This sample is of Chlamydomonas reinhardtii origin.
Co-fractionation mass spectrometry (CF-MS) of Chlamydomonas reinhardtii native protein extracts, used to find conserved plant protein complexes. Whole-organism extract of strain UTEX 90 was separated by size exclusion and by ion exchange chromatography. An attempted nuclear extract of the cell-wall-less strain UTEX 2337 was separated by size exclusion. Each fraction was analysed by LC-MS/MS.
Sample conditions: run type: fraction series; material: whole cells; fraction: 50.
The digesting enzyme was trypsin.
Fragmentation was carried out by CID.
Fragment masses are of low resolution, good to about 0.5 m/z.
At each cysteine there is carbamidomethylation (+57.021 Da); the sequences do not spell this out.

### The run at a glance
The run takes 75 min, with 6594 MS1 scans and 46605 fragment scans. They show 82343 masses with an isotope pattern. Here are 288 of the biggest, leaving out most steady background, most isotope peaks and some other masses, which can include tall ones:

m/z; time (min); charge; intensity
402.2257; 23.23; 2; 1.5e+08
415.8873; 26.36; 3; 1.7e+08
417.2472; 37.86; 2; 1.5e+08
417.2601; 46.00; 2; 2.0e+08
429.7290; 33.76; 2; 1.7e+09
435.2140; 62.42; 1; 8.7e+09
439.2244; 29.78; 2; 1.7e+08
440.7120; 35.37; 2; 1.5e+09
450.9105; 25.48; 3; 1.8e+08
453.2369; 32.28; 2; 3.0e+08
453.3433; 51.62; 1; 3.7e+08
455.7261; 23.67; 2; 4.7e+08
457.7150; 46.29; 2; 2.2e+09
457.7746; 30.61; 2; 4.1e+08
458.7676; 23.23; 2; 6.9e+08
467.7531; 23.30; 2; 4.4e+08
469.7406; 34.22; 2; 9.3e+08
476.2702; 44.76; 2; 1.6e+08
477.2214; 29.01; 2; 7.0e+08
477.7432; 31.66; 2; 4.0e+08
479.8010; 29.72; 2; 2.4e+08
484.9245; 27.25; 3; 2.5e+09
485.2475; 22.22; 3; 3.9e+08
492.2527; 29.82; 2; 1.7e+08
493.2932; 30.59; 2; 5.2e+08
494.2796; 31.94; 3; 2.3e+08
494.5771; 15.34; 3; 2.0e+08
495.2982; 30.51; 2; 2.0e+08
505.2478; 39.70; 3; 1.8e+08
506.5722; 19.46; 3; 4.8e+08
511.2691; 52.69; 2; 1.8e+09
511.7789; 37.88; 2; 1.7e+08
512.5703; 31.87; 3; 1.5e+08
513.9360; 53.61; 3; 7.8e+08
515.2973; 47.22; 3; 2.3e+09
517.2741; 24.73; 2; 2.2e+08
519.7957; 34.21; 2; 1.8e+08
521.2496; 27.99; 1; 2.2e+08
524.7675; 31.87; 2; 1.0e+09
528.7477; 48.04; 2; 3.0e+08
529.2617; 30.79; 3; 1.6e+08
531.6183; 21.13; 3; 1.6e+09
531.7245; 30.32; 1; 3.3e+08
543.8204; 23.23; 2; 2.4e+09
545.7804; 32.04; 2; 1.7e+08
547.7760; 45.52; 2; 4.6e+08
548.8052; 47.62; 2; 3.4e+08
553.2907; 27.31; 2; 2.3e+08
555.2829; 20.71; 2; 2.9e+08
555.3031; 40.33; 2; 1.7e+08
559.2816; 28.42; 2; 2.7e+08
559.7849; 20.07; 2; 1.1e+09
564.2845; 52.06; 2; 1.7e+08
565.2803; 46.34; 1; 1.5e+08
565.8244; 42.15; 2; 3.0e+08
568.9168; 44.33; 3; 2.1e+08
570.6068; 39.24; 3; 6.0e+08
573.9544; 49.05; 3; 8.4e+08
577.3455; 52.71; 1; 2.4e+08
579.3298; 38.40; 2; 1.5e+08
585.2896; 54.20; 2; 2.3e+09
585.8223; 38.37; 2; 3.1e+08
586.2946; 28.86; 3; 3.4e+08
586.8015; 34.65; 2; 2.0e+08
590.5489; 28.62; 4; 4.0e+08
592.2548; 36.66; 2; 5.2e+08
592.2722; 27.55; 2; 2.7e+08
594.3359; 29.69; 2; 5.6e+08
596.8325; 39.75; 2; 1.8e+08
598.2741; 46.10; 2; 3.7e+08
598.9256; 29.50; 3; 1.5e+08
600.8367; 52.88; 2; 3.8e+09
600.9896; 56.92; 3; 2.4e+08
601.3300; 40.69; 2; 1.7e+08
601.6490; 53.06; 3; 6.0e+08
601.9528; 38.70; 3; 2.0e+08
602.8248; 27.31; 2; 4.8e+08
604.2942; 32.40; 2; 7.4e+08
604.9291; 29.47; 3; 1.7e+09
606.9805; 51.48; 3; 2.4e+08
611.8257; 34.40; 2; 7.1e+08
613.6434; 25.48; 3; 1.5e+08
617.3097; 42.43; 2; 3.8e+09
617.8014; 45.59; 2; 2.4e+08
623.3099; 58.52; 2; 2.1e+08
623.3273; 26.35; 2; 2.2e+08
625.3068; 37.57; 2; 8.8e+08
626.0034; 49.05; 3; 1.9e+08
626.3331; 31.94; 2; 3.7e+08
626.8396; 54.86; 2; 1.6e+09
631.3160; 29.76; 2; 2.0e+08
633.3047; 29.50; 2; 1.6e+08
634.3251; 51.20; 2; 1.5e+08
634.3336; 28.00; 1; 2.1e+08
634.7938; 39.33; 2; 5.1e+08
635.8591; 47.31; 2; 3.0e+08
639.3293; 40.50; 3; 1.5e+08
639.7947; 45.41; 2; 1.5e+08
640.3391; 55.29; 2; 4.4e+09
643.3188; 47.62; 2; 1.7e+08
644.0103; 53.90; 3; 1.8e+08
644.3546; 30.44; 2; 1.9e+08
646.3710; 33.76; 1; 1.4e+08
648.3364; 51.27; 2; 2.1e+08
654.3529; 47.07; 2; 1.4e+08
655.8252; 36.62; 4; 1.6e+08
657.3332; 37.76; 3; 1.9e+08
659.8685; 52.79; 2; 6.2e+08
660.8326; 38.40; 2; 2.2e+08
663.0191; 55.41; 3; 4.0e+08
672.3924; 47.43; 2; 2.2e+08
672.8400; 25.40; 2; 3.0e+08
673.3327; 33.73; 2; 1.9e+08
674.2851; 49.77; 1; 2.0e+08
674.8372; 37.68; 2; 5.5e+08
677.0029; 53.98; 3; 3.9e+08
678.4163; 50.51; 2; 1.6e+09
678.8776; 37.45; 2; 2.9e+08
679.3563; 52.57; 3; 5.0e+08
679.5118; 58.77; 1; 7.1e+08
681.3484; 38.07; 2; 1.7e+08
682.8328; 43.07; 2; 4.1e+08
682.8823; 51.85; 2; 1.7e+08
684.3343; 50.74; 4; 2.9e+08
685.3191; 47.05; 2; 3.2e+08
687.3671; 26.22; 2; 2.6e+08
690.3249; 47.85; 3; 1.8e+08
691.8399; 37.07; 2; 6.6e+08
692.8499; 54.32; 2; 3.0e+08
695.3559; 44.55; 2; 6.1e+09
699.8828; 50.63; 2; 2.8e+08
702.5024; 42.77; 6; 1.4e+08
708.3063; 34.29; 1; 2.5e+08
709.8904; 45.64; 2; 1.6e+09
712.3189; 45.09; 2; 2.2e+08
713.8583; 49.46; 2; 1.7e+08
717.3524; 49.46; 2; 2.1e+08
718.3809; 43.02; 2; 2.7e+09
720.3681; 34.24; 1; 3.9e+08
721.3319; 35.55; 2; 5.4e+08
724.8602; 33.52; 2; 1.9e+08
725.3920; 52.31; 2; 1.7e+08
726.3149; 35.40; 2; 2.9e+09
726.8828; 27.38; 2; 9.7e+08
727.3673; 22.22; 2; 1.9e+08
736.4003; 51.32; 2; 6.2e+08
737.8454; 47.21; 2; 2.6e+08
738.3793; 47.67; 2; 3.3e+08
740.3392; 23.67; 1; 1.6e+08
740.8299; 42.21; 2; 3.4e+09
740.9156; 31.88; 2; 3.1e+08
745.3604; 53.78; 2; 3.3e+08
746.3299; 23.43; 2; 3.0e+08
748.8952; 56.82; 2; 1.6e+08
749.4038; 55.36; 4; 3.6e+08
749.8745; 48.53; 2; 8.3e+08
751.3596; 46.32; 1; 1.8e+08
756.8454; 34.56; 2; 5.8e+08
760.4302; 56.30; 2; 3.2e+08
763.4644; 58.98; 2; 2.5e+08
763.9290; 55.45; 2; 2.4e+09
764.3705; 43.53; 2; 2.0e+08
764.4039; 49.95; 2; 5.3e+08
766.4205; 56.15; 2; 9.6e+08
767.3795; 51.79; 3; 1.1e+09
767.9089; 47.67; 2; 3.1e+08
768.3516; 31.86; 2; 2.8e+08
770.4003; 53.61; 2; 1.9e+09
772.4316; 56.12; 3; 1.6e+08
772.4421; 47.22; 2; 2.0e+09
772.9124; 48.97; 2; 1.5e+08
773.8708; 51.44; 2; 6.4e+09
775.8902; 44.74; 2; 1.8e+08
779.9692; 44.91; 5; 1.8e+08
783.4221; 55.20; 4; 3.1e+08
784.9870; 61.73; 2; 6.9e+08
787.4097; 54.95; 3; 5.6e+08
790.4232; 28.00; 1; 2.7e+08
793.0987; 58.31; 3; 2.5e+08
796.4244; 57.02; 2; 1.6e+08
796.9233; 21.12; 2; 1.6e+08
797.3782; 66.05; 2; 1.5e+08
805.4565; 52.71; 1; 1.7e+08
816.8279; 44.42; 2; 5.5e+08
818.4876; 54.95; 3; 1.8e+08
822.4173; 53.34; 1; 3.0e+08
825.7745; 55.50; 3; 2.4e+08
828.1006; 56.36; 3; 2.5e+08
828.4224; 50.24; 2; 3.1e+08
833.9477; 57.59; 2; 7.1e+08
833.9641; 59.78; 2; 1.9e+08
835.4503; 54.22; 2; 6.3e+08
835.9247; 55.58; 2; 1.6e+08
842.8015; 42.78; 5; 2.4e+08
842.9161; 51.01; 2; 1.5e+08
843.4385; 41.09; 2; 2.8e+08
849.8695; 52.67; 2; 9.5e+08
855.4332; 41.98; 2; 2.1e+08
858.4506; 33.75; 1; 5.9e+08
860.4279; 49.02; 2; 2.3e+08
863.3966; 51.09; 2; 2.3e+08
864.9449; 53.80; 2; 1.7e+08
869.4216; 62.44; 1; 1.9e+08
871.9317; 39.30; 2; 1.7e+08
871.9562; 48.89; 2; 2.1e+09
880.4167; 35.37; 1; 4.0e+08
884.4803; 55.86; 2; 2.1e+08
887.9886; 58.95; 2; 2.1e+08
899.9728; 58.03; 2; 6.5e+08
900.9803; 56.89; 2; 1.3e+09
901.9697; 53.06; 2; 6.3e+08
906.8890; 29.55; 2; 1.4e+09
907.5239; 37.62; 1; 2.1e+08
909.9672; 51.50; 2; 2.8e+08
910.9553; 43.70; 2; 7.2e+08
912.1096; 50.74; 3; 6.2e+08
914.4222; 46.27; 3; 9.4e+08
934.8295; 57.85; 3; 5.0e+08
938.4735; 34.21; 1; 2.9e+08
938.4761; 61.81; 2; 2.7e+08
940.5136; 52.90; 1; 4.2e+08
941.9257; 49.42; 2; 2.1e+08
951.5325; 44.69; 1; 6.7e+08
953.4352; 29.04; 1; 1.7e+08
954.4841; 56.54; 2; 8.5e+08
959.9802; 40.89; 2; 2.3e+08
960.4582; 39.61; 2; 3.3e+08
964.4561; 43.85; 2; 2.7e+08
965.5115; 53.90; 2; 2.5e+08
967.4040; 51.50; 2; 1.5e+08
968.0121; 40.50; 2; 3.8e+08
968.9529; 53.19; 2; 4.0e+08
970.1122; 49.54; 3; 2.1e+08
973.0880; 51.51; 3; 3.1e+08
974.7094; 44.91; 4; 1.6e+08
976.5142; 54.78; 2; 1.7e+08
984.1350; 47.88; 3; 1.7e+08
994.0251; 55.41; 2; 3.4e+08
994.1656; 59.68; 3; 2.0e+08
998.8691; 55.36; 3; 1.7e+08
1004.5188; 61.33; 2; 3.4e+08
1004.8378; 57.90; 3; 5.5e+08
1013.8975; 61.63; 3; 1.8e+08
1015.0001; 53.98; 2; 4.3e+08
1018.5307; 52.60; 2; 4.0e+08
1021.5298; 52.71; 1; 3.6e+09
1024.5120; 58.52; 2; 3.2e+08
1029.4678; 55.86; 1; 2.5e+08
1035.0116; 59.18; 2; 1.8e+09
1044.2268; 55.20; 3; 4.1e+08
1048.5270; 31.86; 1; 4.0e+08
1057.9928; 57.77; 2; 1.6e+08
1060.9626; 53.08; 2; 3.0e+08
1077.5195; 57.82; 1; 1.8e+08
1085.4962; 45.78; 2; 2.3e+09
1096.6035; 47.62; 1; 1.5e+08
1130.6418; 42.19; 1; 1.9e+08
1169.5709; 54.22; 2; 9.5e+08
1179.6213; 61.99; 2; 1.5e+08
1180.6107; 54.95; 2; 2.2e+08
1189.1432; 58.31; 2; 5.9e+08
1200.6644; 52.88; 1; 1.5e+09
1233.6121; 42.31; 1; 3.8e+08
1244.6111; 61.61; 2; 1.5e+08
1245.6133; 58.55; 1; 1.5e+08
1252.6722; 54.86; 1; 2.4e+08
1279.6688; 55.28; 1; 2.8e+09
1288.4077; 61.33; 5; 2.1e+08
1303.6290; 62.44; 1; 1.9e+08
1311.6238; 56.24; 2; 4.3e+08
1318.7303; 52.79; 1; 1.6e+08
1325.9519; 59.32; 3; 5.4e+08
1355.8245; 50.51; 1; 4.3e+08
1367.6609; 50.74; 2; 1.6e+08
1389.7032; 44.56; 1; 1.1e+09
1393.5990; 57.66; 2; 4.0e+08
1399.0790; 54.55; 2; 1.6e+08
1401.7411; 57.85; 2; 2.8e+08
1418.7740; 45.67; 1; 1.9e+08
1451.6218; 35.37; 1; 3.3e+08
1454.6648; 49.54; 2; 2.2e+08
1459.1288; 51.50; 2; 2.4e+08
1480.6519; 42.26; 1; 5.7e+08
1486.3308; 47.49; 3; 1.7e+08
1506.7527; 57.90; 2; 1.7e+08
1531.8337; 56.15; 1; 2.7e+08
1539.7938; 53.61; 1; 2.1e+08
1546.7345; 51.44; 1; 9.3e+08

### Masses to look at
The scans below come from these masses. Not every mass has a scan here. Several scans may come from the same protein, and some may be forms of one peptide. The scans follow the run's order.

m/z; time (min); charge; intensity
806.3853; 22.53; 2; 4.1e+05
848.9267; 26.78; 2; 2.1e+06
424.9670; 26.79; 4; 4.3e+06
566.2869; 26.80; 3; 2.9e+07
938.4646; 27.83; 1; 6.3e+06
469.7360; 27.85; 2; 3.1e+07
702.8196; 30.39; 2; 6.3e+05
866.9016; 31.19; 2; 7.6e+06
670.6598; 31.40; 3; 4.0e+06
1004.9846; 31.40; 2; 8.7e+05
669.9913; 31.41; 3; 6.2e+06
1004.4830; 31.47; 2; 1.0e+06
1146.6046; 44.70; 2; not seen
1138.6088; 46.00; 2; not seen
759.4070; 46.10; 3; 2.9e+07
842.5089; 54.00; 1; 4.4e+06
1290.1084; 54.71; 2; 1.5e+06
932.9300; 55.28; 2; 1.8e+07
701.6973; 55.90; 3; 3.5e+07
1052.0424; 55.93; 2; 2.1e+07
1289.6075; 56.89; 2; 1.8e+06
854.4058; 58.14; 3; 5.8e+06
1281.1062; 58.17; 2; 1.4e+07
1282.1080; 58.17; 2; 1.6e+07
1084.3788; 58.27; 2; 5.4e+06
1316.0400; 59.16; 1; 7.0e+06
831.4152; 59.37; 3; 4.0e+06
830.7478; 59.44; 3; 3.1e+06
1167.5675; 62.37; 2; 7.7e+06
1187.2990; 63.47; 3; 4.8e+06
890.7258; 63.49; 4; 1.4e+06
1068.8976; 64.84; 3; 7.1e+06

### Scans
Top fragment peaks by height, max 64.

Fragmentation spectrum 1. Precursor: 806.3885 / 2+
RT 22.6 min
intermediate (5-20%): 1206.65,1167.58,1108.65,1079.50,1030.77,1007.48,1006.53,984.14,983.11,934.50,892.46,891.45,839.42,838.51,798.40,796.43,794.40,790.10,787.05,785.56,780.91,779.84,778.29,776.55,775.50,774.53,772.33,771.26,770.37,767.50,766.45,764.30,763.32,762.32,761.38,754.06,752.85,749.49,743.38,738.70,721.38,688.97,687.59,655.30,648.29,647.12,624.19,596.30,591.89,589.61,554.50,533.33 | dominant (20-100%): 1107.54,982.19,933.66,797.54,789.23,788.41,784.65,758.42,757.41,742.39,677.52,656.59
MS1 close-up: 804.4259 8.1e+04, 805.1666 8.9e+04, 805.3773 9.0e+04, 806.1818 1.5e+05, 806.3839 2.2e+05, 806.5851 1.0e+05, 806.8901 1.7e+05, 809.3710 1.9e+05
First choice: EEFVTDKDDMVKR, probability 0.99
Matched peaks:
* 533.33 = y(4)
* 648.29 = y(5)
* 763.32 = y(6)
* 891.45 = y(7)
* 1006.53 = y(8)
* 1107.54 = y(9)
* 554.50 = y(9)^2+
* 1206.65 = y(10)
* 677.52 = y(11)^2+
* 721.38 = b(6)
* 1079.50 = b(9)
* 797.54 = precursor-H2O^2+
* 764.30 = y(6) iso1
* 1108.65 = y(9) iso1

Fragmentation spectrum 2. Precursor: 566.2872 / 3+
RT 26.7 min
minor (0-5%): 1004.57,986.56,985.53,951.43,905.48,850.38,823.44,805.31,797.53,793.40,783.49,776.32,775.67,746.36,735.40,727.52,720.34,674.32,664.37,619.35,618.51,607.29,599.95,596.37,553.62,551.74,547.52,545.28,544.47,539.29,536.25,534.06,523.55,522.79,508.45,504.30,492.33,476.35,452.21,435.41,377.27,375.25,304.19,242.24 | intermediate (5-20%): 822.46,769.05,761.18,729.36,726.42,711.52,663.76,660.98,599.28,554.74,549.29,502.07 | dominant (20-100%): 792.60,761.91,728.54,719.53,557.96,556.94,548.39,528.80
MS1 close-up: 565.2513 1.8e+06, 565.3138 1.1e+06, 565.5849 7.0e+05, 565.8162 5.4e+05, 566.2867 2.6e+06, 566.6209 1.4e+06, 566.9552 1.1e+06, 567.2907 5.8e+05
First choice: IKEEFVTDKDDMVK, probability 0.99
Matched peaks:
* 377.27 = y(3)
* 492.33 = y(4)
* 607.29 = y(5)
* 735.40 = y(6)
* 850.38 = y(7)
* 951.43 = y(8)
* 476.35 = y(8)^2+
* 728.54 = y(12)^2+
* 792.60 = y(13)^2+
* 528.80 = y(13)^3+
* 242.24 = b(2)
* 746.36 = b(6)
* 726.42 = b(12)^2+
* 719.53 = y(12)-H2O^2+

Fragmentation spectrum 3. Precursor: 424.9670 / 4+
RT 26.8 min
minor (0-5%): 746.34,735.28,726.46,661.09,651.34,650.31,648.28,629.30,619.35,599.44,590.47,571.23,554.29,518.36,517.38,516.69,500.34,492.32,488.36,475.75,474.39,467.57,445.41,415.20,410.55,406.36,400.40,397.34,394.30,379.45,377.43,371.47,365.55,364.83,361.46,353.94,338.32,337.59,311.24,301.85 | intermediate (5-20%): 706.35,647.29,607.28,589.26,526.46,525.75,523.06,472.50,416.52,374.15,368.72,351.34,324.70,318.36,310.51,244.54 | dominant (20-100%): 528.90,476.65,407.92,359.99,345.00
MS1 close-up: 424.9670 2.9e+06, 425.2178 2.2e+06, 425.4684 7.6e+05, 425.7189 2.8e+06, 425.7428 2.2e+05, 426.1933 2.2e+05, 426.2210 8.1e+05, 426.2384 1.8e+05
Same neutral mass as scan 2, in a different charge state and at about the same time. The peaks in common include scan 2's y(4), y(5), y(8)^2+ and y(13)^3+.
First choice: IKEEFVTDKDDMVK, probability 0.99
Matched peaks:
* 492.32 = y(4)
* 607.28 = y(5)
* 476.65 = y(8)^2+
* 525.75 = y(9)^2+
* 599.44 = y(10)^2+
* 528.90 = y(13)^3+
* 500.34 = b(4)
* 647.29 = b(5)
* 589.26 = y(5)-H2O
* 648.28 = b(5) iso1

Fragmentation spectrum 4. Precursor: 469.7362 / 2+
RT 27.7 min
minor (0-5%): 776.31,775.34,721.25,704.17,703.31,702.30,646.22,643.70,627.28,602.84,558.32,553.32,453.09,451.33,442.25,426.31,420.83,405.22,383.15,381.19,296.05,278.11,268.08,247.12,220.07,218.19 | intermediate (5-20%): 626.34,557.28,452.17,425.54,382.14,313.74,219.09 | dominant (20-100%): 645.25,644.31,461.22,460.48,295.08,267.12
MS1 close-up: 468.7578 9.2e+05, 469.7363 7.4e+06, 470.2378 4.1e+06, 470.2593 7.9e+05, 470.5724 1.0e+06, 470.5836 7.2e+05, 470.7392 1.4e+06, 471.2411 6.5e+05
First choice: YMSPLEAK, probability 0.99
Matched peaks:
* 218.19 = y(2)
* 557.28 = y(5)
* 644.31 = y(6)
* 775.34 = y(7)
* 295.08 = b(2)
* 382.14 = b(3)
* 721.25 = b(6)
* 442.25 = y(4)-H2O
* 626.34 = y(6)-H2O
* 313.74 = y(6)-H2O^2+
* 703.31 = b(6)-H2O
* 267.12 = a(2)
* 460.48 = precursor-H2O^2+
* 383.15 = b(3) iso1
* 558.32 = y(5) iso1
* 645.25 = y(6) iso1
* 704.17 = b(6)-H2O iso1
* 776.31 = y(7) iso1

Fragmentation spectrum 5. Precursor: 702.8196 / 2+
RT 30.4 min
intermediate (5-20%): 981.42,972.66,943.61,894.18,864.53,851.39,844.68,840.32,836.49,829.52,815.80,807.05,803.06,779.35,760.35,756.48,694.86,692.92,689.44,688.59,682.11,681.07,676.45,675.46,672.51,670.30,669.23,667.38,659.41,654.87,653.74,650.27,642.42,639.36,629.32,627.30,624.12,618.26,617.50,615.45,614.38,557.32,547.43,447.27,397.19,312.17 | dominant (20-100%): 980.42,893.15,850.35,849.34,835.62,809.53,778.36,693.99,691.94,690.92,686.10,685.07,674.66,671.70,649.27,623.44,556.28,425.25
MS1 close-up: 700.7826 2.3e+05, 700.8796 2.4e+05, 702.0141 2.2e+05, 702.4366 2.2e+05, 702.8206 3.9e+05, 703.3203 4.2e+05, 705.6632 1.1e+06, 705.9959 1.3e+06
First choice: [Gln->pyro-Glu]-QAELMAESDDGKK, probability 0.99
Matched peaks:
* 447.27 = y(4)
* 649.27 = y(6)
* 778.36 = y(7)
* 849.34 = y(8)
* 980.42 = y(9)
* 547.43 = y(10)^2+
* 312.17 = b(3)
* 425.25 = b(4)
* 556.28 = b(5)
* 627.30 = b(6)
* 760.35 = y(7)-H2O
* 397.19 = a(4)
* 693.99 = precursor-H2O^2+
* 557.32 = b(5) iso1
* 650.27 = y(6) iso1
* 779.35 = y(7) iso1
* 850.35 = y(8) iso1
* 981.42 = y(9) iso1

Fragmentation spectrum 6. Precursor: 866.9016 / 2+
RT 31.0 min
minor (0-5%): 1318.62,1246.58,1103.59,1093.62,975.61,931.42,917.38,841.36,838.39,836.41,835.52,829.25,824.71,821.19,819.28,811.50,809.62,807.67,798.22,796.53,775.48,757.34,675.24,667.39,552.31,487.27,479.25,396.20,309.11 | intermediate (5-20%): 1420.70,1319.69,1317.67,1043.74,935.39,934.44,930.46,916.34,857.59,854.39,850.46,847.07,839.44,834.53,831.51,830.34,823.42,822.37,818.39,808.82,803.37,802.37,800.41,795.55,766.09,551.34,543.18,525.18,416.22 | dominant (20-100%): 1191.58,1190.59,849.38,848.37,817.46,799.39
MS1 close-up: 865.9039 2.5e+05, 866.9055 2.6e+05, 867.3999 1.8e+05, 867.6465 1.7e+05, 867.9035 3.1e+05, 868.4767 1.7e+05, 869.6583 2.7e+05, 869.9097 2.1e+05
First choice: SPQTEPYMPSQAPGSR, probability 0.98
Matched peaks:
* 416.22 = y(4)
* 487.27 = y(5)
* 799.39 = y(8)
* 930.46 = y(9)
* 1093.62 = y(10)
* 1190.59 = y(11)
* 1319.69 = y(12)
* 1420.70 = y(13)
* 823.42 = y(15)^2+
* 543.18 = b(5)
* 803.37 = b(7)
* 934.44 = b(8)
* 1246.58 = b(11)
* 1317.67 = b(12)
* 766.09 = y(14)-H2O^2+
* 396.20 = b(4)-H2O
* 525.18 = b(5)-H2O
* 916.34 = b(8)-H2O
* 775.48 = a(7)
* 857.59 = precursor-H2O^2+
* 800.41 = y(8) iso1
* 931.42 = y(9) iso1
* 935.39 = b(8) iso1
* 1191.58 = y(11) iso1
* 1318.62 = b(12) iso1

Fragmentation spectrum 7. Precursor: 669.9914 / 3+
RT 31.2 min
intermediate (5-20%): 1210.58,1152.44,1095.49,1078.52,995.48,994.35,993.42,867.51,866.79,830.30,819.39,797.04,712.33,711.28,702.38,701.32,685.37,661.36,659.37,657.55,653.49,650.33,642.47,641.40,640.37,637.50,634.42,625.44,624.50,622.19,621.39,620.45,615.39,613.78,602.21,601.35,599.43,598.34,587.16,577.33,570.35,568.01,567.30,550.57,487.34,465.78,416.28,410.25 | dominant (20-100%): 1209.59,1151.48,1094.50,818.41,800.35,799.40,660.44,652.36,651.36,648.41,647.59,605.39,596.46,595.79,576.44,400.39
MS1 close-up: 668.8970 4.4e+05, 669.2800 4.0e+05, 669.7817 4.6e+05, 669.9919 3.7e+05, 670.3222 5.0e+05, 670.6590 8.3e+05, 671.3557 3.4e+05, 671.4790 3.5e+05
Relative to scan 6, the neutral mass is about 275.16 Da heavier. The peaks in common include scan 6's y(4), y(5) and y(8). Moved by the same mass: that scan's b(5) to 818.41 (b(7) here), b(7) to 1078.52 (b(9) here), b(8) to 1209.59 (b(10) here).
First choice: FKSPQTEPYMPSQAPGSR, probability 0.99
Matched peaks:
* 416.28 = y(4)
* 487.34 = y(5)
* 615.39 = y(6)
* 702.38 = y(7)
* 799.40 = y(8)
* 400.39 = y(8)^2+
* 465.78 = y(9)^2+
* 595.79 = y(11)^2+
* 660.44 = y(12)^2+
* 711.28 = y(13)^2+
* 866.79 = y(16)^2+
* 818.41 = b(7)
* 1078.52 = b(9)
* 1209.59 = b(10)
* 605.39 = b(10)^2+
* 797.04 = b(14)^2+
* 598.34 = y(6)-NH3
* 685.37 = y(7)-NH3
* 651.36 = y(12)-H2O^2+
* 570.35 = b(5)-H2O
* 800.35 = y(8) iso1
* 819.39 = b(7) iso1
* 1210.58 = b(10) iso1

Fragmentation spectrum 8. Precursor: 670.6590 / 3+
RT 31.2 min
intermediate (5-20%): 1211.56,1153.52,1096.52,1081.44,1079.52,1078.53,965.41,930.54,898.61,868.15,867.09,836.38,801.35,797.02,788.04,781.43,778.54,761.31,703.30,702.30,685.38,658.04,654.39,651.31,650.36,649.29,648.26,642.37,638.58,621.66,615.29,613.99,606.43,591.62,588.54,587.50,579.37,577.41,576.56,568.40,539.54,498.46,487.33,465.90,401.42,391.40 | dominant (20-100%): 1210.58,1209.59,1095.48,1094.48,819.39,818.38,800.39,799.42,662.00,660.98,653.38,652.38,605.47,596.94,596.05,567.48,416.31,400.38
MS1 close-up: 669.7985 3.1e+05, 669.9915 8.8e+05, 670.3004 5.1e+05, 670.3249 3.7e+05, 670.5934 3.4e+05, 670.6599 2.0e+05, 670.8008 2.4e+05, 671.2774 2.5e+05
First choice: FKSPQTEPYMPSQAPGSR at M+2, probability 0.99
Matched peaks:
* 416.31 = y(4)
* 487.33 = y(5)
* 615.29 = y(6)
* 702.30 = y(7)
* 799.42 = y(8)
* 400.38 = y(8)^2+
* 930.54 = y(9)
* 465.90 = y(9)^2+
* 596.05 = y(11)^2+
* 867.09 = y(16)^2+
* 818.38 = b(7)
* 1078.53 = b(9)
* 1209.59 = b(10)
* 605.47 = b(10)^2+
* 761.31 = b(13)^2+
* 797.02 = b(14)^2+
* 685.38 = y(7)-NH3
* 781.43 = y(8)-H2O
* 788.04 = b(14)-H2O^2+
* 836.38 = b(15)-H2O^2+
* 703.30 = y(7) iso1
* 800.39 = y(8) iso1
* 819.39 = b(7) iso1
* 1079.52 = b(9) iso1
* 1210.58 = b(10) iso1

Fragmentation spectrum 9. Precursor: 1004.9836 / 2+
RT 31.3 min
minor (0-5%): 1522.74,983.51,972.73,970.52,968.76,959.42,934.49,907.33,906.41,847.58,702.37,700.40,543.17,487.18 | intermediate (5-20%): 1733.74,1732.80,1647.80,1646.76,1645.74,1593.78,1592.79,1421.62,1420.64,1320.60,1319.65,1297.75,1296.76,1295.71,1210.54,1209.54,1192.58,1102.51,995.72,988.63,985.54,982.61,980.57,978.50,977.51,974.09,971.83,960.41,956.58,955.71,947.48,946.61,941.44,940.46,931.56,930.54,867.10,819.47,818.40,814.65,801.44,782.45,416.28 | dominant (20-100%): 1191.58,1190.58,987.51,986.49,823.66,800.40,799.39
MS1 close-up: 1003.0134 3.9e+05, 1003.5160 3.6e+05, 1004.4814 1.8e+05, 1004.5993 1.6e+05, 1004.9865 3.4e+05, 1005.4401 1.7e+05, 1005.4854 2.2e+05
First choice: FKSPQTEPYMPSQAPGSR at M+1, probability 0.99
Matched peaks:
* 416.28 = y(4)
* 487.18 = y(5)
* 702.37 = y(7)
* 799.39 = y(8)
* 930.54 = y(9)
* 1190.58 = y(11)
* 1319.65 = y(12)
* 1420.64 = y(13)
* 1645.74 = y(15)
* 823.66 = y(15)^2+
* 1732.80 = y(16)
* 867.10 = y(16)^2+
* 818.40 = b(7)
* 1209.54 = b(10)
* 1592.79 = b(14)
* 782.45 = y(8)-NH3
* 995.72 = precursor-H2O^2+
* 819.47 = b(7) iso1
* 1191.58 = y(11) iso1
* 1210.54 = b(10) iso1
* 1320.60 = y(12) iso1
* 1421.62 = y(13) iso1
* 1593.78 = b(14) iso1
* 1646.76 = y(15) iso1
* 1733.74 = y(16) iso1

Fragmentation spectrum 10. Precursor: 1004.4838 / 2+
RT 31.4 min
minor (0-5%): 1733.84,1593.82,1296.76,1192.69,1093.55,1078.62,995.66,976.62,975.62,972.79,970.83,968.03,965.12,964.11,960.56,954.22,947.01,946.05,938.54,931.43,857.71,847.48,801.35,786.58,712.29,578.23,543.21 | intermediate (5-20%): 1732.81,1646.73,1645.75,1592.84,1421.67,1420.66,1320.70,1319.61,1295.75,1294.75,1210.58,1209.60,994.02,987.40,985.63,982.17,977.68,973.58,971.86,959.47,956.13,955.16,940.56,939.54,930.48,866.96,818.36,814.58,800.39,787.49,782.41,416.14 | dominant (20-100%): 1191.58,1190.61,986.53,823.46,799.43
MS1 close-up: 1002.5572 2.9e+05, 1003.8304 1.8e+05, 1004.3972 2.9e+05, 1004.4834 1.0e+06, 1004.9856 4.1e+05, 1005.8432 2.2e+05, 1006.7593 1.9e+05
Same neutral mass as scan 7, at another charge and at about the same time. Recurring here: scan 7's b(7), b(9), b(10), y(4), y(8) and y(16)^2+.
First choice: FKSPQTEPYMPSQAPGSR, probability 0.99
Matched peaks:
* 416.14 = y(4)
* 799.43 = y(8)
* 930.48 = y(9)
* 1093.55 = y(10)
* 1190.61 = y(11)
* 1319.61 = y(12)
* 1420.66 = y(13)
* 1645.75 = y(15)
* 823.46 = y(15)^2+
* 1732.81 = y(16)
* 866.96 = y(16)^2+
* 818.36 = b(7)
* 1078.62 = b(9)
* 1209.60 = b(10)
* 1592.84 = b(14)
* 782.41 = y(8)-NH3
* 995.66 = precursor-H2O^2+
* 931.43 = y(9) iso1
* 1191.58 = y(11) iso1
* 1210.58 = b(10) iso1
* 1320.70 = y(12) iso1
* 1421.67 = y(13) iso1
* 1593.82 = b(14) iso1
* 1646.73 = y(15) iso1
* 1733.84 = y(16) iso1

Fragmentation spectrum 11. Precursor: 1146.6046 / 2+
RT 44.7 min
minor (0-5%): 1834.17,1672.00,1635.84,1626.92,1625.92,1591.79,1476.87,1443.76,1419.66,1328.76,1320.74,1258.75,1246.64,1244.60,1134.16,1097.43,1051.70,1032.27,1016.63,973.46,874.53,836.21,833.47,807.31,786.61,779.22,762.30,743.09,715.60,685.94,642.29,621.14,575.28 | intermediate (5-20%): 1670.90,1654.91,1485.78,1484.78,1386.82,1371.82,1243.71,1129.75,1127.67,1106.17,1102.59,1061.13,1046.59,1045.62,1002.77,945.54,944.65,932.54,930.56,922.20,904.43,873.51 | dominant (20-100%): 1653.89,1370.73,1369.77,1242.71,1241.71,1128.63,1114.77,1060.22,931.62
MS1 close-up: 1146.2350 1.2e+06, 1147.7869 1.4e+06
First choice: IM[Oxidation]IHQPLGGASGQAVDIEIQAK, probability 0.90
Matched peaks:
* 1114.77 = y(10)
* 1258.75 = y(12)
* 1386.82 = y(14)
* 1443.76 = y(15)
* 1653.89 = y(17)
* 1476.87 = b(15)
* 1591.79 = b(16)
* 1241.71 = y(12)-NH3
* 1369.77 = y(14)-NH3
* 1635.84 = y(17)-H2O
* 1242.71 = y(12)-NH3 iso1
* 1370.73 = y(14)-NH3 iso1
* 1654.91 = y(17) iso1

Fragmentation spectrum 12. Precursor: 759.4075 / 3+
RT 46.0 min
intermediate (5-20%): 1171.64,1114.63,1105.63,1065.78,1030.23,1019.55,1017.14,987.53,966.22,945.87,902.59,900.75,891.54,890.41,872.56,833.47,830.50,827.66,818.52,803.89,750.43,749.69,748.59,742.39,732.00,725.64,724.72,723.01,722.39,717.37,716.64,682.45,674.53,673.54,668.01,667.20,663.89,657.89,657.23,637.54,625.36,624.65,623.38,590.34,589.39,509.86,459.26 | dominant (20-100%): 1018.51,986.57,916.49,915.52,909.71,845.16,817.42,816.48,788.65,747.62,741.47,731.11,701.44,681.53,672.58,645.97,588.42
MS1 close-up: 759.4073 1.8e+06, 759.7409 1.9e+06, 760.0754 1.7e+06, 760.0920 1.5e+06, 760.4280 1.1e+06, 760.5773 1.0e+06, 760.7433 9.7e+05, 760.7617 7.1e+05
First choice: IMIHQPLGGASGQAVDIEIQAK, probability 0.99
Matched peaks:
* 459.26 = y(4)
* 588.42 = y(5)
* 701.44 = y(6)
* 816.48 = y(7)
* 915.52 = y(8)
* 986.57 = y(9)
* 1114.63 = y(10)
* 1171.64 = y(11)
* 827.66 = y(17)^2+
* 623.38 = b(5)
* 833.47 = b(7)
* 890.41 = b(8)
* 1018.51 = b(10)
* 509.86 = b(10)^2+
* 1105.63 = b(11)
* 645.97 = b(13)^2+
* 681.53 = b(14)^2+
* 731.11 = b(15)^2+
* 788.65 = b(16)^2+
* 845.16 = b(17)^2+
* 909.71 = b(18)^2+
* 966.22 = b(19)^2+
* 1030.23 = b(20)^2+
* 1065.78 = b(21)^2+
* 589.39 = y(5) iso1
* 817.42 = y(7) iso1
* 916.49 = y(8) iso1
* 987.53 = y(9) iso1
* 1019.55 = b(10) iso1

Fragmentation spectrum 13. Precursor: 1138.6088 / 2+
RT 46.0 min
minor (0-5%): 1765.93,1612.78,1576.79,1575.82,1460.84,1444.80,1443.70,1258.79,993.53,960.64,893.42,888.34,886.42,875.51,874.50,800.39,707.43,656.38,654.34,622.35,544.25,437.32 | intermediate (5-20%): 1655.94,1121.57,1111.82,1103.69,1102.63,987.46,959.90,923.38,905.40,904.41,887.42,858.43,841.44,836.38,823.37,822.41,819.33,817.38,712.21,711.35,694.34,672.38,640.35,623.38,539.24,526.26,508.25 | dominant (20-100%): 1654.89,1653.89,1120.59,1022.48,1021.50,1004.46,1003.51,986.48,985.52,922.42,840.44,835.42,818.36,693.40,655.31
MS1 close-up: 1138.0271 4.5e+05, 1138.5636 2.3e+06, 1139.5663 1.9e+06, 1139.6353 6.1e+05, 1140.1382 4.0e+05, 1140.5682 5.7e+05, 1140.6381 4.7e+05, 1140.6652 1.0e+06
Against scan 11, this peptide measures about 15.99 Da lighter. Shared peaks include scan 11's y(12) and y(17). Shifted by that mass: scan 11's b(15) to 1460.84, b(16) to 1575.82.
First choice: IMIHQPLGGASGQAVDIEIQAK, probability 0.90
Matched peaks:
* 986.48 = y(9)
* 1258.79 = y(12)
* 1653.89 = y(17)
* 623.38 = b(5)
* 1460.84 = b(15)
* 1575.82 = b(16)
* 818.36 = y(17)-H2O^2+
* 987.46 = y(9) iso1
* 1576.79 = b(16) iso1
* 1654.89 = y(17) iso1

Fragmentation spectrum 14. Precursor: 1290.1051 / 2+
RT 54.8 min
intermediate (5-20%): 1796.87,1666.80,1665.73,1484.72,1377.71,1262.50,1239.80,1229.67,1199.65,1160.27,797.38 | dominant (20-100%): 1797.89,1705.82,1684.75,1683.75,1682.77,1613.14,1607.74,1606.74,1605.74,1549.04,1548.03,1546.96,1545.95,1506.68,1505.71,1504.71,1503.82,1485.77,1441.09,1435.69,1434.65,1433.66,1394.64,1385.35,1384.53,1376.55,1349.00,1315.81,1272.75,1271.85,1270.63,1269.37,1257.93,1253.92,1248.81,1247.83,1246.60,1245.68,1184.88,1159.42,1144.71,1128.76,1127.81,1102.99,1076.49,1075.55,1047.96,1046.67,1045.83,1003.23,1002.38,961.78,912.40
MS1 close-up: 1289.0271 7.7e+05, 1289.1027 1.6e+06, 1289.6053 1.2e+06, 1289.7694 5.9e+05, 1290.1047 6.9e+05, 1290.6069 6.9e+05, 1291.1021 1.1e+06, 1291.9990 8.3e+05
First choice: IFINSPGGSVTAGMGIYDAM[Oxidation]MLCR at M+2, probability 0.45; else IFINSPGGSVTAGMGIYDAMM[Oxidation]LCR at M+2, probability 0.40
Matched peaks (best match):
* 797.38 = y(6)
* 912.40 = y(7)
* 1075.55 = y(8)
* 1245.68 = y(10)
* 1376.55 = y(11)
* 1433.66 = y(12)
* 1504.71 = y(13)
* 1605.74 = y(14)
* 1144.71 = b(12)
* 1484.72 = b(16)-H2O
* 1485.77 = b(16)-NH3
* 1076.49 = y(8) iso1
* 1377.71 = y(11) iso1
* 1505.71 = y(13) iso1

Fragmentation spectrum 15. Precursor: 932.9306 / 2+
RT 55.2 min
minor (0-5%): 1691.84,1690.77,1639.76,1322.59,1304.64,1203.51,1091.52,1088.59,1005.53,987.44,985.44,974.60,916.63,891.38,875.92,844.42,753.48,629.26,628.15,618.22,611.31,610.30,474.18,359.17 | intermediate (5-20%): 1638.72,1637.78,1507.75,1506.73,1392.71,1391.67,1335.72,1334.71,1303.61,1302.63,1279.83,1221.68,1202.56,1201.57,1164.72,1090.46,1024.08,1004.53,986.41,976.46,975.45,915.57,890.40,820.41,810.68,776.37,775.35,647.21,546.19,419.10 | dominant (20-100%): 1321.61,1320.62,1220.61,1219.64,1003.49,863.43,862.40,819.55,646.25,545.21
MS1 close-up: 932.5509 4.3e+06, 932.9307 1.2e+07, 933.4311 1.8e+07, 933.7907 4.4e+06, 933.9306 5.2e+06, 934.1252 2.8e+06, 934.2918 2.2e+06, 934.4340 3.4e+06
First choice: NIMDGDPFLSETPSWR, probability 0.99
Matched peaks:
* 545.21 = y(4)
* 775.35 = y(6)
* 862.40 = y(7)
* 975.45 = y(8)
* 1219.64 = y(10)
* 610.30 = y(10)^2+
* 1334.71 = y(11)
* 1391.67 = y(12)
* 1506.73 = y(13)
* 1637.78 = y(14)
* 819.55 = y(14)^2+
* 875.92 = y(15)^2+
* 359.17 = b(3)
* 474.18 = b(4)
* 890.40 = b(8)
* 1003.49 = b(9)
* 1090.46 = b(10)
* 1320.62 = b(12)
* 1690.77 = b(15)
* 844.42 = y(7)-H2O
* 628.15 = b(6)-H2O
* 629.26 = b(6)-NH3
* 985.44 = b(9)-H2O
* 986.41 = b(9)-NH3
* 1302.63 = b(12)-H2O
* 1303.61 = b(12)-NH3
* 618.22 = a(6)
* 646.25 = b(6) or y(5)
* 1201.57 = b(11)-H2O or y(10)-H2O
* 546.19 = y(4) iso1
* 863.43 = y(7) iso1
* 891.38 = b(8) iso1
* 976.46 = y(8) iso1
* 987.44 = b(9)-NH3 iso1
* 1004.53 = b(9) iso1
* 1091.52 = b(10) iso1
* 1220.61 = y(10) iso1
* 1304.64 = b(12)-NH3 iso1
* 1321.61 = b(12) iso1
* 1392.71 = y(12) iso1
* 1507.75 = y(13) iso1
* 1638.72 = y(14) iso1
* 1691.84 = b(15) iso1

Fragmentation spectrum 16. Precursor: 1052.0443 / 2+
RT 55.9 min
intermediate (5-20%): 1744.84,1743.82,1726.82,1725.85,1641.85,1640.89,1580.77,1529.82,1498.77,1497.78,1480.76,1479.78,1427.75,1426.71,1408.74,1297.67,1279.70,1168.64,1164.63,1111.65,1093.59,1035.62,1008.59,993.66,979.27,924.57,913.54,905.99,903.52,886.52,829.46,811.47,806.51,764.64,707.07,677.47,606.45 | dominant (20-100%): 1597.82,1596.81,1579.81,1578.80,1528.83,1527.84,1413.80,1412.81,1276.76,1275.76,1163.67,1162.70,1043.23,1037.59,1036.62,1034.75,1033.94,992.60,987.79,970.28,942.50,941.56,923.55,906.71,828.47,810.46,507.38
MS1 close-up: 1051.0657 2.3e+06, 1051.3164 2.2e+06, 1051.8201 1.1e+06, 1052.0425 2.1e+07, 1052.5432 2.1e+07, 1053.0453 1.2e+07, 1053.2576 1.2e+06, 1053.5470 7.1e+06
First choice: EYGLIDHIIGGEEAVFNVK, probability 0.99
Matched peaks:
* 507.38 = y(4)
* 606.45 = y(5)
* 677.47 = y(6)
* 806.51 = y(7)
* 992.60 = y(9)
* 1162.70 = y(11)
* 1275.76 = y(12)
* 1412.81 = y(13)
* 707.07 = y(13)^2+
* 1527.84 = y(14)
* 764.64 = y(14)^2+
* 1640.89 = y(15)
* 905.99 = y(17)^2+
* 987.79 = y(18)^2+
* 828.47 = b(7)
* 941.56 = b(8)
* 1111.65 = b(10)
* 1168.64 = b(11)
* 1297.67 = b(12)
* 1426.71 = b(13)
* 1497.78 = b(14)
* 1596.81 = b(15)
* 1743.82 = b(16)
* 810.46 = b(7)-H2O
* 923.55 = b(8)-H2O
* 1036.62 = b(9)-H2O
* 1093.59 = b(10)-H2O
* 1279.70 = b(12)-H2O
* 1408.74 = b(13)-H2O
* 1479.78 = b(14)-H2O
* 1578.80 = b(15)-H2O
* 1725.85 = b(16)-H2O
* 913.54 = a(8)
* 1043.23 = precursor-H2O^2+
* 811.47 = b(7)-H2O iso1
* 829.46 = b(7) iso1
* 924.57 = b(8)-H2O iso1
* 942.50 = b(8) iso1
* 993.66 = y(9) iso1
* 1037.59 = b(9)-H2O iso1
* 1163.67 = y(11) iso1
* 1276.76 = y(12) iso1
* 1413.80 = y(13) iso1
* 1427.75 = b(13) iso1
* 1480.76 = b(14)-H2O iso1
* 1498.77 = b(14) iso1
* 1528.83 = y(14) iso1
* 1579.81 = b(15)-H2O iso1
* 1597.82 = b(15) iso1
* 1641.85 = y(15) iso1
* 1726.82 = b(16)-H2O iso1
* 1744.84 = b(16) iso1

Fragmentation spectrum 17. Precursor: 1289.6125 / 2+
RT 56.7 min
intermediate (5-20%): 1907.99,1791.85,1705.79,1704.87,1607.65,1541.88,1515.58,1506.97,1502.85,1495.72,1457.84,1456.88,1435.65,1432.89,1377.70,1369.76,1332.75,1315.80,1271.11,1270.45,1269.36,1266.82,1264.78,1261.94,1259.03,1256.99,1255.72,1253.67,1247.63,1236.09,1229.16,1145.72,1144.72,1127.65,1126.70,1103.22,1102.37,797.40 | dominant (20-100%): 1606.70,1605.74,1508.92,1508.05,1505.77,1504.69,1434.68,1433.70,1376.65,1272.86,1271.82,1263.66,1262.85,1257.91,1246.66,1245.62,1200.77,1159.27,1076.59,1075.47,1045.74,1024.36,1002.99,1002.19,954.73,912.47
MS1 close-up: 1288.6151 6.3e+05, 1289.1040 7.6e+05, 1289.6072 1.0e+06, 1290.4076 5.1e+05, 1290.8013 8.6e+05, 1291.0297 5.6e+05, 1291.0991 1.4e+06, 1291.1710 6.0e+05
First choice: IFINSPGGSVTAGMGIYDAM[Oxidation]MLCR at M+1, probability 0.50; else IFINSPGGSVTAGMGIYDAMM[Oxidation]LCR at M+1, probability 0.40
Matched peaks (best match):
* 797.40 = y(6)
* 912.47 = y(7)
* 1075.47 = y(8)
* 1245.62 = y(10)
* 1376.65 = y(11)
* 1433.70 = y(12)
* 1504.69 = y(13)
* 1605.74 = y(14)
* 1704.87 = y(15)
* 1791.85 = y(16)
* 1002.19 = y(19)^2+
* 1045.74 = y(20)^2+
* 1159.27 = y(22)^2+
* 1144.72 = b(12)
* 1332.75 = b(14)
* 1502.85 = b(16)
* 1126.70 = b(12)-H2O
* 1127.65 = b(12)-NH3
* 1076.59 = y(8) iso1
* 1246.66 = y(10) iso1
* 1377.70 = y(11) iso1
* 1434.68 = y(12) iso1
* 1505.77 = y(13) iso1
* 1606.70 = y(14) iso1
* 1705.79 = y(15) iso1

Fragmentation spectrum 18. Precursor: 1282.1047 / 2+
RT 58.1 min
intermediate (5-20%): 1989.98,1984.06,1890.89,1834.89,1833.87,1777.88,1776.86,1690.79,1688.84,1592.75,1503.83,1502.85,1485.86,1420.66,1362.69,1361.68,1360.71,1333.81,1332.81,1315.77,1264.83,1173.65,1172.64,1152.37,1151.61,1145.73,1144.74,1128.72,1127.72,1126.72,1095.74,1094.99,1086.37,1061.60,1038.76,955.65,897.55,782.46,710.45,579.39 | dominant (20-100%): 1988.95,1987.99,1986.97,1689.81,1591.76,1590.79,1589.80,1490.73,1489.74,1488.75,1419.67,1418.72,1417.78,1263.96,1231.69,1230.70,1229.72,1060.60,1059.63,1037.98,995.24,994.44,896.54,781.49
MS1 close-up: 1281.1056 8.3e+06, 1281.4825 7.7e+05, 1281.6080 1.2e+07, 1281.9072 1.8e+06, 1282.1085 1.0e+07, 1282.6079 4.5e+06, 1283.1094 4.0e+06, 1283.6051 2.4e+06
First choice: IFIN[Deamidated]SPGGSVTAGMGIYDAMMLCR at M+1, probability 0.60; else IFINSPGGSVTAGMGIYDAMMLCR at M+2, probability 0.30
Matched peaks (best match):
* 579.39 = y(4)
* 710.45 = y(5)
* 781.49 = y(6)
* 896.54 = y(7)
* 1059.63 = y(8)
* 1172.64 = y(9)
* 1229.72 = y(10)
* 1360.71 = y(11)
* 1417.78 = y(12)
* 1488.75 = y(13)
* 1589.80 = y(14)
* 1688.84 = y(15)
* 1986.97 = y(19)
* 994.44 = y(19)^2+
* 1151.61 = y(22)^2+
* 1145.73 = b(12)
* 1333.81 = b(14)
* 1503.83 = b(16)
* 1984.06 = b(20)
* 955.65 = b(10)-H2O
* 1127.72 = b(12)-H2O
* 1315.77 = b(14)-H2O
* 1485.86 = b(16)-H2O
* 782.46 = y(6) iso1
* 897.55 = y(7) iso1
* 1060.60 = y(8) iso1
* 1173.65 = y(9) iso1
* 1230.70 = y(10) iso1

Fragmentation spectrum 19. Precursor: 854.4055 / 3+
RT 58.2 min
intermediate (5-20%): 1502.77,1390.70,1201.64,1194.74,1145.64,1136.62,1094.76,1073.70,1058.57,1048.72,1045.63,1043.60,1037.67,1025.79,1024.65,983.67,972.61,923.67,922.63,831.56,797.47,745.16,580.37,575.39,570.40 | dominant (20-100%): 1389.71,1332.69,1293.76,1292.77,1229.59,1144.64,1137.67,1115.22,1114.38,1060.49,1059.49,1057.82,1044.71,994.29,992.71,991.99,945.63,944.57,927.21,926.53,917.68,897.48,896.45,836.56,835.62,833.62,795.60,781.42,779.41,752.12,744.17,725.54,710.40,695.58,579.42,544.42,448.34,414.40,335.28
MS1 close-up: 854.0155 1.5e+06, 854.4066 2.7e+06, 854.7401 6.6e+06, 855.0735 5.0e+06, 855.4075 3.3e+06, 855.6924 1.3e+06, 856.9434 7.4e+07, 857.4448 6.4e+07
First choice: IFINSPGGSVTAGMGIYDAMMLCR, probability 0.99
Matched peaks:
* 335.28 = y(2)
* 448.34 = y(3)
* 579.42 = y(4)
* 710.40 = y(5)
* 781.42 = y(6)
* 896.45 = y(7)
* 1059.49 = y(8)
* 1229.59 = y(10)
* 795.60 = y(14)^2+
* 945.63 = y(18)^2+
* 994.29 = y(19)^2+
* 1037.67 = y(20)^2+
* 1094.76 = y(21)^2+
* 575.39 = b(5)
* 972.61 = b(10)
* 1073.70 = b(11)
* 1144.64 = b(12)
* 1201.64 = b(13)
* 1332.69 = b(14)
* 1389.71 = b(15)
* 695.58 = b(15)^2+
* 1502.77 = b(16)
* 752.12 = b(16)^2+
* 833.62 = b(17)^2+
* 926.53 = b(19)^2+
* 991.99 = b(20)^2+
* 1057.82 = b(21)^2+
* 1114.38 = b(22)^2+
* 1048.72 = b(21)-H2O^2+
* 944.57 = a(10)
* 580.37 = y(4) iso1
* 897.48 = y(7) iso1
* 1060.49 = y(8) iso1
* 1145.64 = b(12) iso1
* 1390.70 = b(15) iso1

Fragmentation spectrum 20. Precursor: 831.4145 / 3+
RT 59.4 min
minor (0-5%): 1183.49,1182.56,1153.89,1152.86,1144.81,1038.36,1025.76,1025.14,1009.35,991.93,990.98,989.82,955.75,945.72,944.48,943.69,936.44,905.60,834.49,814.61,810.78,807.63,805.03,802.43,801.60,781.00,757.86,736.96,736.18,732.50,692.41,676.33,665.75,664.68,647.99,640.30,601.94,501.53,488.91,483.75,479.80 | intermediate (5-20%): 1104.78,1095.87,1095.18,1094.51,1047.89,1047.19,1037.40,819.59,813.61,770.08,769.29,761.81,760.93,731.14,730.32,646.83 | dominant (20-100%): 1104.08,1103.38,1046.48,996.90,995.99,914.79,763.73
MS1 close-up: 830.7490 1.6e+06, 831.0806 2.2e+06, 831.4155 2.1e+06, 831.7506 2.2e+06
First choice: not identified

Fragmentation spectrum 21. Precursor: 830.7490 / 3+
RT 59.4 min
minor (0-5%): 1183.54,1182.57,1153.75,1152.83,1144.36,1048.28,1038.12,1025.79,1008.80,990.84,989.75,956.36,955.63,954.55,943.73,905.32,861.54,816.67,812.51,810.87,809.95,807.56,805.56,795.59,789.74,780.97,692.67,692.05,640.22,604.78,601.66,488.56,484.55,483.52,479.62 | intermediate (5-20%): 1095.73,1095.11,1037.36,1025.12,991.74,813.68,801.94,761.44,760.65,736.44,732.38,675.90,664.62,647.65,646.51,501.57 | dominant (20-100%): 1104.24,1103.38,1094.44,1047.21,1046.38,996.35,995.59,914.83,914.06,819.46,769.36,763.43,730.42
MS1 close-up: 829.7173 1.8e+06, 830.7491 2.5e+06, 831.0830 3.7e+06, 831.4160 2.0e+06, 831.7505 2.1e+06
First choice: ADVNTYCFGLAASMGAFLLGAGKR, probability 0.99
Matched peaks:
* 861.54 = y(8)
* 760.65 = y(16)^2+
* 914.06 = y(18)^2+
* 995.59 = y(19)^2+
* 1046.38 = y(20)^2+
* 1103.38 = y(21)^2+

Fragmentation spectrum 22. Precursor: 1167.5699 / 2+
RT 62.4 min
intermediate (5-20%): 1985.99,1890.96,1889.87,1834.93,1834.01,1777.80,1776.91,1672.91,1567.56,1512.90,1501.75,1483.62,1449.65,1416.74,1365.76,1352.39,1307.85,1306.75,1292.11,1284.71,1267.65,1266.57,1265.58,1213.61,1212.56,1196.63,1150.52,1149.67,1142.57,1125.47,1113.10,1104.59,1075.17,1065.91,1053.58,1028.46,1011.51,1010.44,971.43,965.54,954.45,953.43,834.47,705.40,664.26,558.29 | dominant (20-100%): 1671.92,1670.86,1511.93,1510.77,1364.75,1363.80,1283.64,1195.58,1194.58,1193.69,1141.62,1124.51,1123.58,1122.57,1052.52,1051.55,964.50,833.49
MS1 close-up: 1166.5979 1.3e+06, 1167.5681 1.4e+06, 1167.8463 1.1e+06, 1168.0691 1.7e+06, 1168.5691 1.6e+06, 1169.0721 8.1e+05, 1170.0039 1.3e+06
First choice: ADVNTYCFGLAASMGAFLLGAGK, probability 0.99
Matched peaks:
* 558.29 = y(6)
* 705.40 = y(7)
* 833.49 = y(9)
* 964.50 = y(10)
* 1051.55 = y(11)
* 1122.57 = y(12)
* 1193.69 = y(13)
* 1306.75 = y(14)
* 1363.80 = y(15)
* 1510.77 = y(16)
* 1670.86 = y(17)
* 1834.01 = y(18)
* 664.26 = b(6)
* 971.43 = b(8)
* 1028.46 = b(9)
* 1141.62 = b(10)
* 1212.56 = b(11)
* 1283.64 = b(12)
* 1501.75 = b(14)
* 1776.91 = b(17)
* 1889.87 = b(18)
* 1104.59 = y(12)-H2O
* 953.43 = b(8)-H2O
* 954.45 = b(8)-NH3
* 1010.44 = b(9)-H2O
* 1011.51 = b(9)-NH3
* 1265.58 = b(12)-H2O
* 1266.57 = b(12)-NH3
* 1483.62 = b(14)-H2O
* 1985.99 = b(19)-NH3
* 834.47 = y(9) iso1
* 965.54 = y(10) iso1
* 1052.52 = y(11) iso1
* 1123.58 = y(12) iso1
* 1142.57 = b(10) iso1
* 1194.58 = y(13) iso1
* 1213.61 = b(11) iso1
* 1267.65 = b(12)-NH3 iso1
* 1284.71 = b(12) iso1
* 1307.85 = y(14) iso1
* 1364.75 = y(15) iso1
* 1511.93 = y(16) iso1
* 1671.92 = y(17) iso1
* 1777.80 = b(17) iso1
* 1834.93 = y(18) iso1
* 1890.96 = b(18) iso1

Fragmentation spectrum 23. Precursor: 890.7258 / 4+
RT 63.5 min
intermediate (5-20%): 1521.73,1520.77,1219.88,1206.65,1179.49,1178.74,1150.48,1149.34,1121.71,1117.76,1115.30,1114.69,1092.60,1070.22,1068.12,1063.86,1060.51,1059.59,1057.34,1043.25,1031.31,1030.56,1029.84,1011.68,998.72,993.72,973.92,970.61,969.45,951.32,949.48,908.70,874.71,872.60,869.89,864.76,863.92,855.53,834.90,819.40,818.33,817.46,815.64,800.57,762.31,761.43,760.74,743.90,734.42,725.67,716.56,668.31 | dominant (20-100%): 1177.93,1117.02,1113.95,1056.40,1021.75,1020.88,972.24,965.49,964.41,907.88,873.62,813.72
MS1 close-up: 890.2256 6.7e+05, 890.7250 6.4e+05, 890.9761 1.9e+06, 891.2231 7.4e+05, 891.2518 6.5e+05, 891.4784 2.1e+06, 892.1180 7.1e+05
First choice: IVFLGGEVEDFGADAIISQLLLLDSQDPTKDIK, probability 0.99
Matched peaks:
* 907.88 = y(16)^2+
* 964.41 = y(17)^2+
* 1020.88 = y(18)^2+
* 1056.40 = y(19)^2+
* 1113.95 = y(20)^2+
* 1149.34 = y(21)^2+
* 1177.93 = y(22)^2+
* 1117.02 = y(31)^3+
* 815.64 = b(8)
* 1059.59 = b(10)
* 1206.65 = b(11)
* 1520.77 = b(15)
* 817.46 = b(16)^2+
* 1011.68 = y(18)-H2O^2+
* 1060.51 = b(10) iso1
* 1521.73 = b(15) iso1

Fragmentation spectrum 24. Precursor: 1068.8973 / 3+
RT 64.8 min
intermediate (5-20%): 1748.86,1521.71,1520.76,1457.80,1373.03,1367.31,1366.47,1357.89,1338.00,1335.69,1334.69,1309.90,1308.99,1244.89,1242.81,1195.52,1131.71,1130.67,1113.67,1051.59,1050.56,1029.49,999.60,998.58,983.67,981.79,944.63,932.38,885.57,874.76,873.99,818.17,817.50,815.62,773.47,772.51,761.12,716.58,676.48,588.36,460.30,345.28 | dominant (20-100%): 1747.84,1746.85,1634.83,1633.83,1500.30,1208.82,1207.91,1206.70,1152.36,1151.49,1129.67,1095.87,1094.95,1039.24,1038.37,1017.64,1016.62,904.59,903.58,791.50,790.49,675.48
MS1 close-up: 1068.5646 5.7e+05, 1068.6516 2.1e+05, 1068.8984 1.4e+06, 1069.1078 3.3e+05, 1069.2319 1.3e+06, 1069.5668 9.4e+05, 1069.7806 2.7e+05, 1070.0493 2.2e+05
First choice: IVFLGGEVEDFGADAIISQLLLLDSQDPTK at M+1, probability 0.99
Matched peaks:
* 345.28 = y(3)
* 460.30 = y(4)
* 588.36 = y(5)
* 675.48 = y(6)
* 790.49 = y(7)
* 903.58 = y(8)
* 1016.62 = y(9)
* 1129.67 = y(10)
* 1242.81 = y(11)
* 1457.80 = y(13)
* 1195.52 = y(22)^2+
* 1244.89 = y(23)^2+
* 1338.00 = y(25)^2+
* 1366.47 = y(26)^2+
* 815.62 = b(8)
* 944.63 = b(9)
* 1206.70 = b(11)
* 1334.69 = b(13)
* 1520.76 = b(15)
* 761.12 = b(15)^2+
* 1633.83 = b(16)
* 817.50 = b(16)^2+
* 1746.85 = b(17)
* 873.99 = b(17)^2+
* 981.79 = b(19)^2+
* 1038.37 = b(20)^2+
* 1094.95 = b(21)^2+
* 1151.49 = b(22)^2+
* 1207.91 = b(23)^2+
* 1308.99 = b(25)^2+
* 1373.03 = b(26)^2+
* 772.51 = y(7)-H2O
* 885.57 = y(8)-H2O
* 998.58 = y(9)-H2O
* 999.60 = y(19)^2+ or y(9)-NH3
* 676.48 = y(6) iso1
* 791.50 = y(7) iso1
* 904.59 = y(8) iso1
* 1017.64 = y(9) iso1
* 1335.69 = b(13) iso1
* 1521.71 = b(15) iso1
* 1634.83 = b(16) iso1
* 1747.84 = b(17) iso1

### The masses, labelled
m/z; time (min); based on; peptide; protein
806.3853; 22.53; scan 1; EEFVTDKDDMVKR; ATP-dependent Clp protease proteolytic subunit (A8IJ60)
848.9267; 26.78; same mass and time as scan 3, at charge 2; IKEEFVTDKDDMVK; ATP-dependent Clp protease proteolytic subunit (A8IJ60)
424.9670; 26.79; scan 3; IKEEFVTDKDDMVK; ATP-dependent Clp protease proteolytic subunit (A8IJ60)
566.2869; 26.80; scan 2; IKEEFVTDKDDMVK; ATP-dependent Clp protease proteolytic subunit (A8IJ60)
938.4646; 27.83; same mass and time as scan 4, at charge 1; YMSPLEAK; ATP-dependent Clp protease proteolytic subunit (A8IJ60)
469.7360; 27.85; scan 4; YMSPLEAK; ATP-dependent Clp protease proteolytic subunit (A8IJ60)
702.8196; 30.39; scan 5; [Gln->pyro-Glu]-QAELMAESDDGKK; ATP-dependent Clp protease proteolytic subunit (A8IJ60)
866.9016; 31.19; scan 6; SPQTEPYMPSQAPGSR; ATP-dependent Clp protease proteolytic subunit (A8IJ60)
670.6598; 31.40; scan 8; FKSPQTEPYMPSQAPGSR at M+2; ATP-dependent Clp protease proteolytic subunit (A8IJ60)
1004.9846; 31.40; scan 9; FKSPQTEPYMPSQAPGSR at M+1; ATP-dependent Clp protease proteolytic subunit (A8IJ60)
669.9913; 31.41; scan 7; FKSPQTEPYMPSQAPGSR; ATP-dependent Clp protease proteolytic subunit (A8IJ60)
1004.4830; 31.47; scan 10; FKSPQTEPYMPSQAPGSR; ATP-dependent Clp protease proteolytic subunit (A8IJ60)
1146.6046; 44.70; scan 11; IM[Oxidation]IHQPLGGASGQAVDIEIQAK; ATP-dependent Clp protease proteolytic subunit (A8IJ60)
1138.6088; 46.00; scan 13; IMIHQPLGGASGQAVDIEIQAK; ATP-dependent Clp protease proteolytic subunit (A8IJ60)
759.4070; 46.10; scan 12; IMIHQPLGGASGQAVDIEIQAK; ATP-dependent Clp protease proteolytic subunit (A8IJ60)
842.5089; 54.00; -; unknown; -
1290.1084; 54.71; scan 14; IFINSPGGSVTAGMGIYDAM[Oxidation]MLCR at M+2 (site uncertain); ATP-dependent Clp protease proteolytic subunit (A8IJ60)
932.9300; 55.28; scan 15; NIMDGDPFLSETPSWR; ATP-dependent Clp protease proteolytic subunit (A8IJ60)
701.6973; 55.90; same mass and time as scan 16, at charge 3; EYGLIDHIIGGEEAVFNVK; ATP-dependent Clp protease proteolytic subunit (A8IJ60)
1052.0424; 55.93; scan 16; EYGLIDHIIGGEEAVFNVK; ATP-dependent Clp protease proteolytic subunit (A8IJ60)
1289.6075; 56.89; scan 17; IFINSPGGSVTAGMGIYDAM[Oxidation]MLCR at M+1 (site uncertain); ATP-dependent Clp protease proteolytic subunit (A8IJ60)
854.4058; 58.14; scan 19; IFINSPGGSVTAGMGIYDAMMLCR; ATP-dependent Clp protease proteolytic subunit (A8IJ60)
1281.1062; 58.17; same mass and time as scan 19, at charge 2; IFINSPGGSVTAGMGIYDAMMLCR; ATP-dependent Clp protease proteolytic subunit (A8IJ60)
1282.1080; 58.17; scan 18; IFIN[Deamidated]SPGGSVTAGMGIYDAMMLCR at M+1 (uncertain); ATP-dependent Clp protease proteolytic subunit (A8IJ60)
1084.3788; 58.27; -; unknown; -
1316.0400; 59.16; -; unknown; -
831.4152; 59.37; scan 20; unknown; -
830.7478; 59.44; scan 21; ADVNTYCFGLAASMGAFLLGAGKR; ATP-dependent Clp protease proteolytic subunit (A8IJ60)
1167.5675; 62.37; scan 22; ADVNTYCFGLAASMGAFLLGAGK; ATP-dependent Clp protease proteolytic subunit (A8IJ60)
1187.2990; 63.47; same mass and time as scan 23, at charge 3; IVFLGGEVEDFGADAIISQLLLLDSQDPTKDIK; ATP-dependent Clp protease proteolytic subunit (A8IJ60)
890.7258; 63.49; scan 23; IVFLGGEVEDFGADAIISQLLLLDSQDPTKDIK; ATP-dependent Clp protease proteolytic subunit (A8IJ60)
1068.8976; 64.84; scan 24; IVFLGGEVEDFGADAIISQLLLLDSQDPTK at M+1; ATP-dependent Clp protease proteolytic subunit (A8IJ60)

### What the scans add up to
- Scans 1, 2, 3, 4, 5, 6, 7, 8, 9, 10, 11, 12, 13, 14, 15, 16, 17, 18, 19, 21, 22, 23 and 24: 14 peptides of ATP-dependent Clp protease proteolytic subunit (CHLRE_12g500950v5, A8IJ60). These scans cover residues 75-155, 166-187, 220-246, 255-303 and 323-335 of its 345 residues.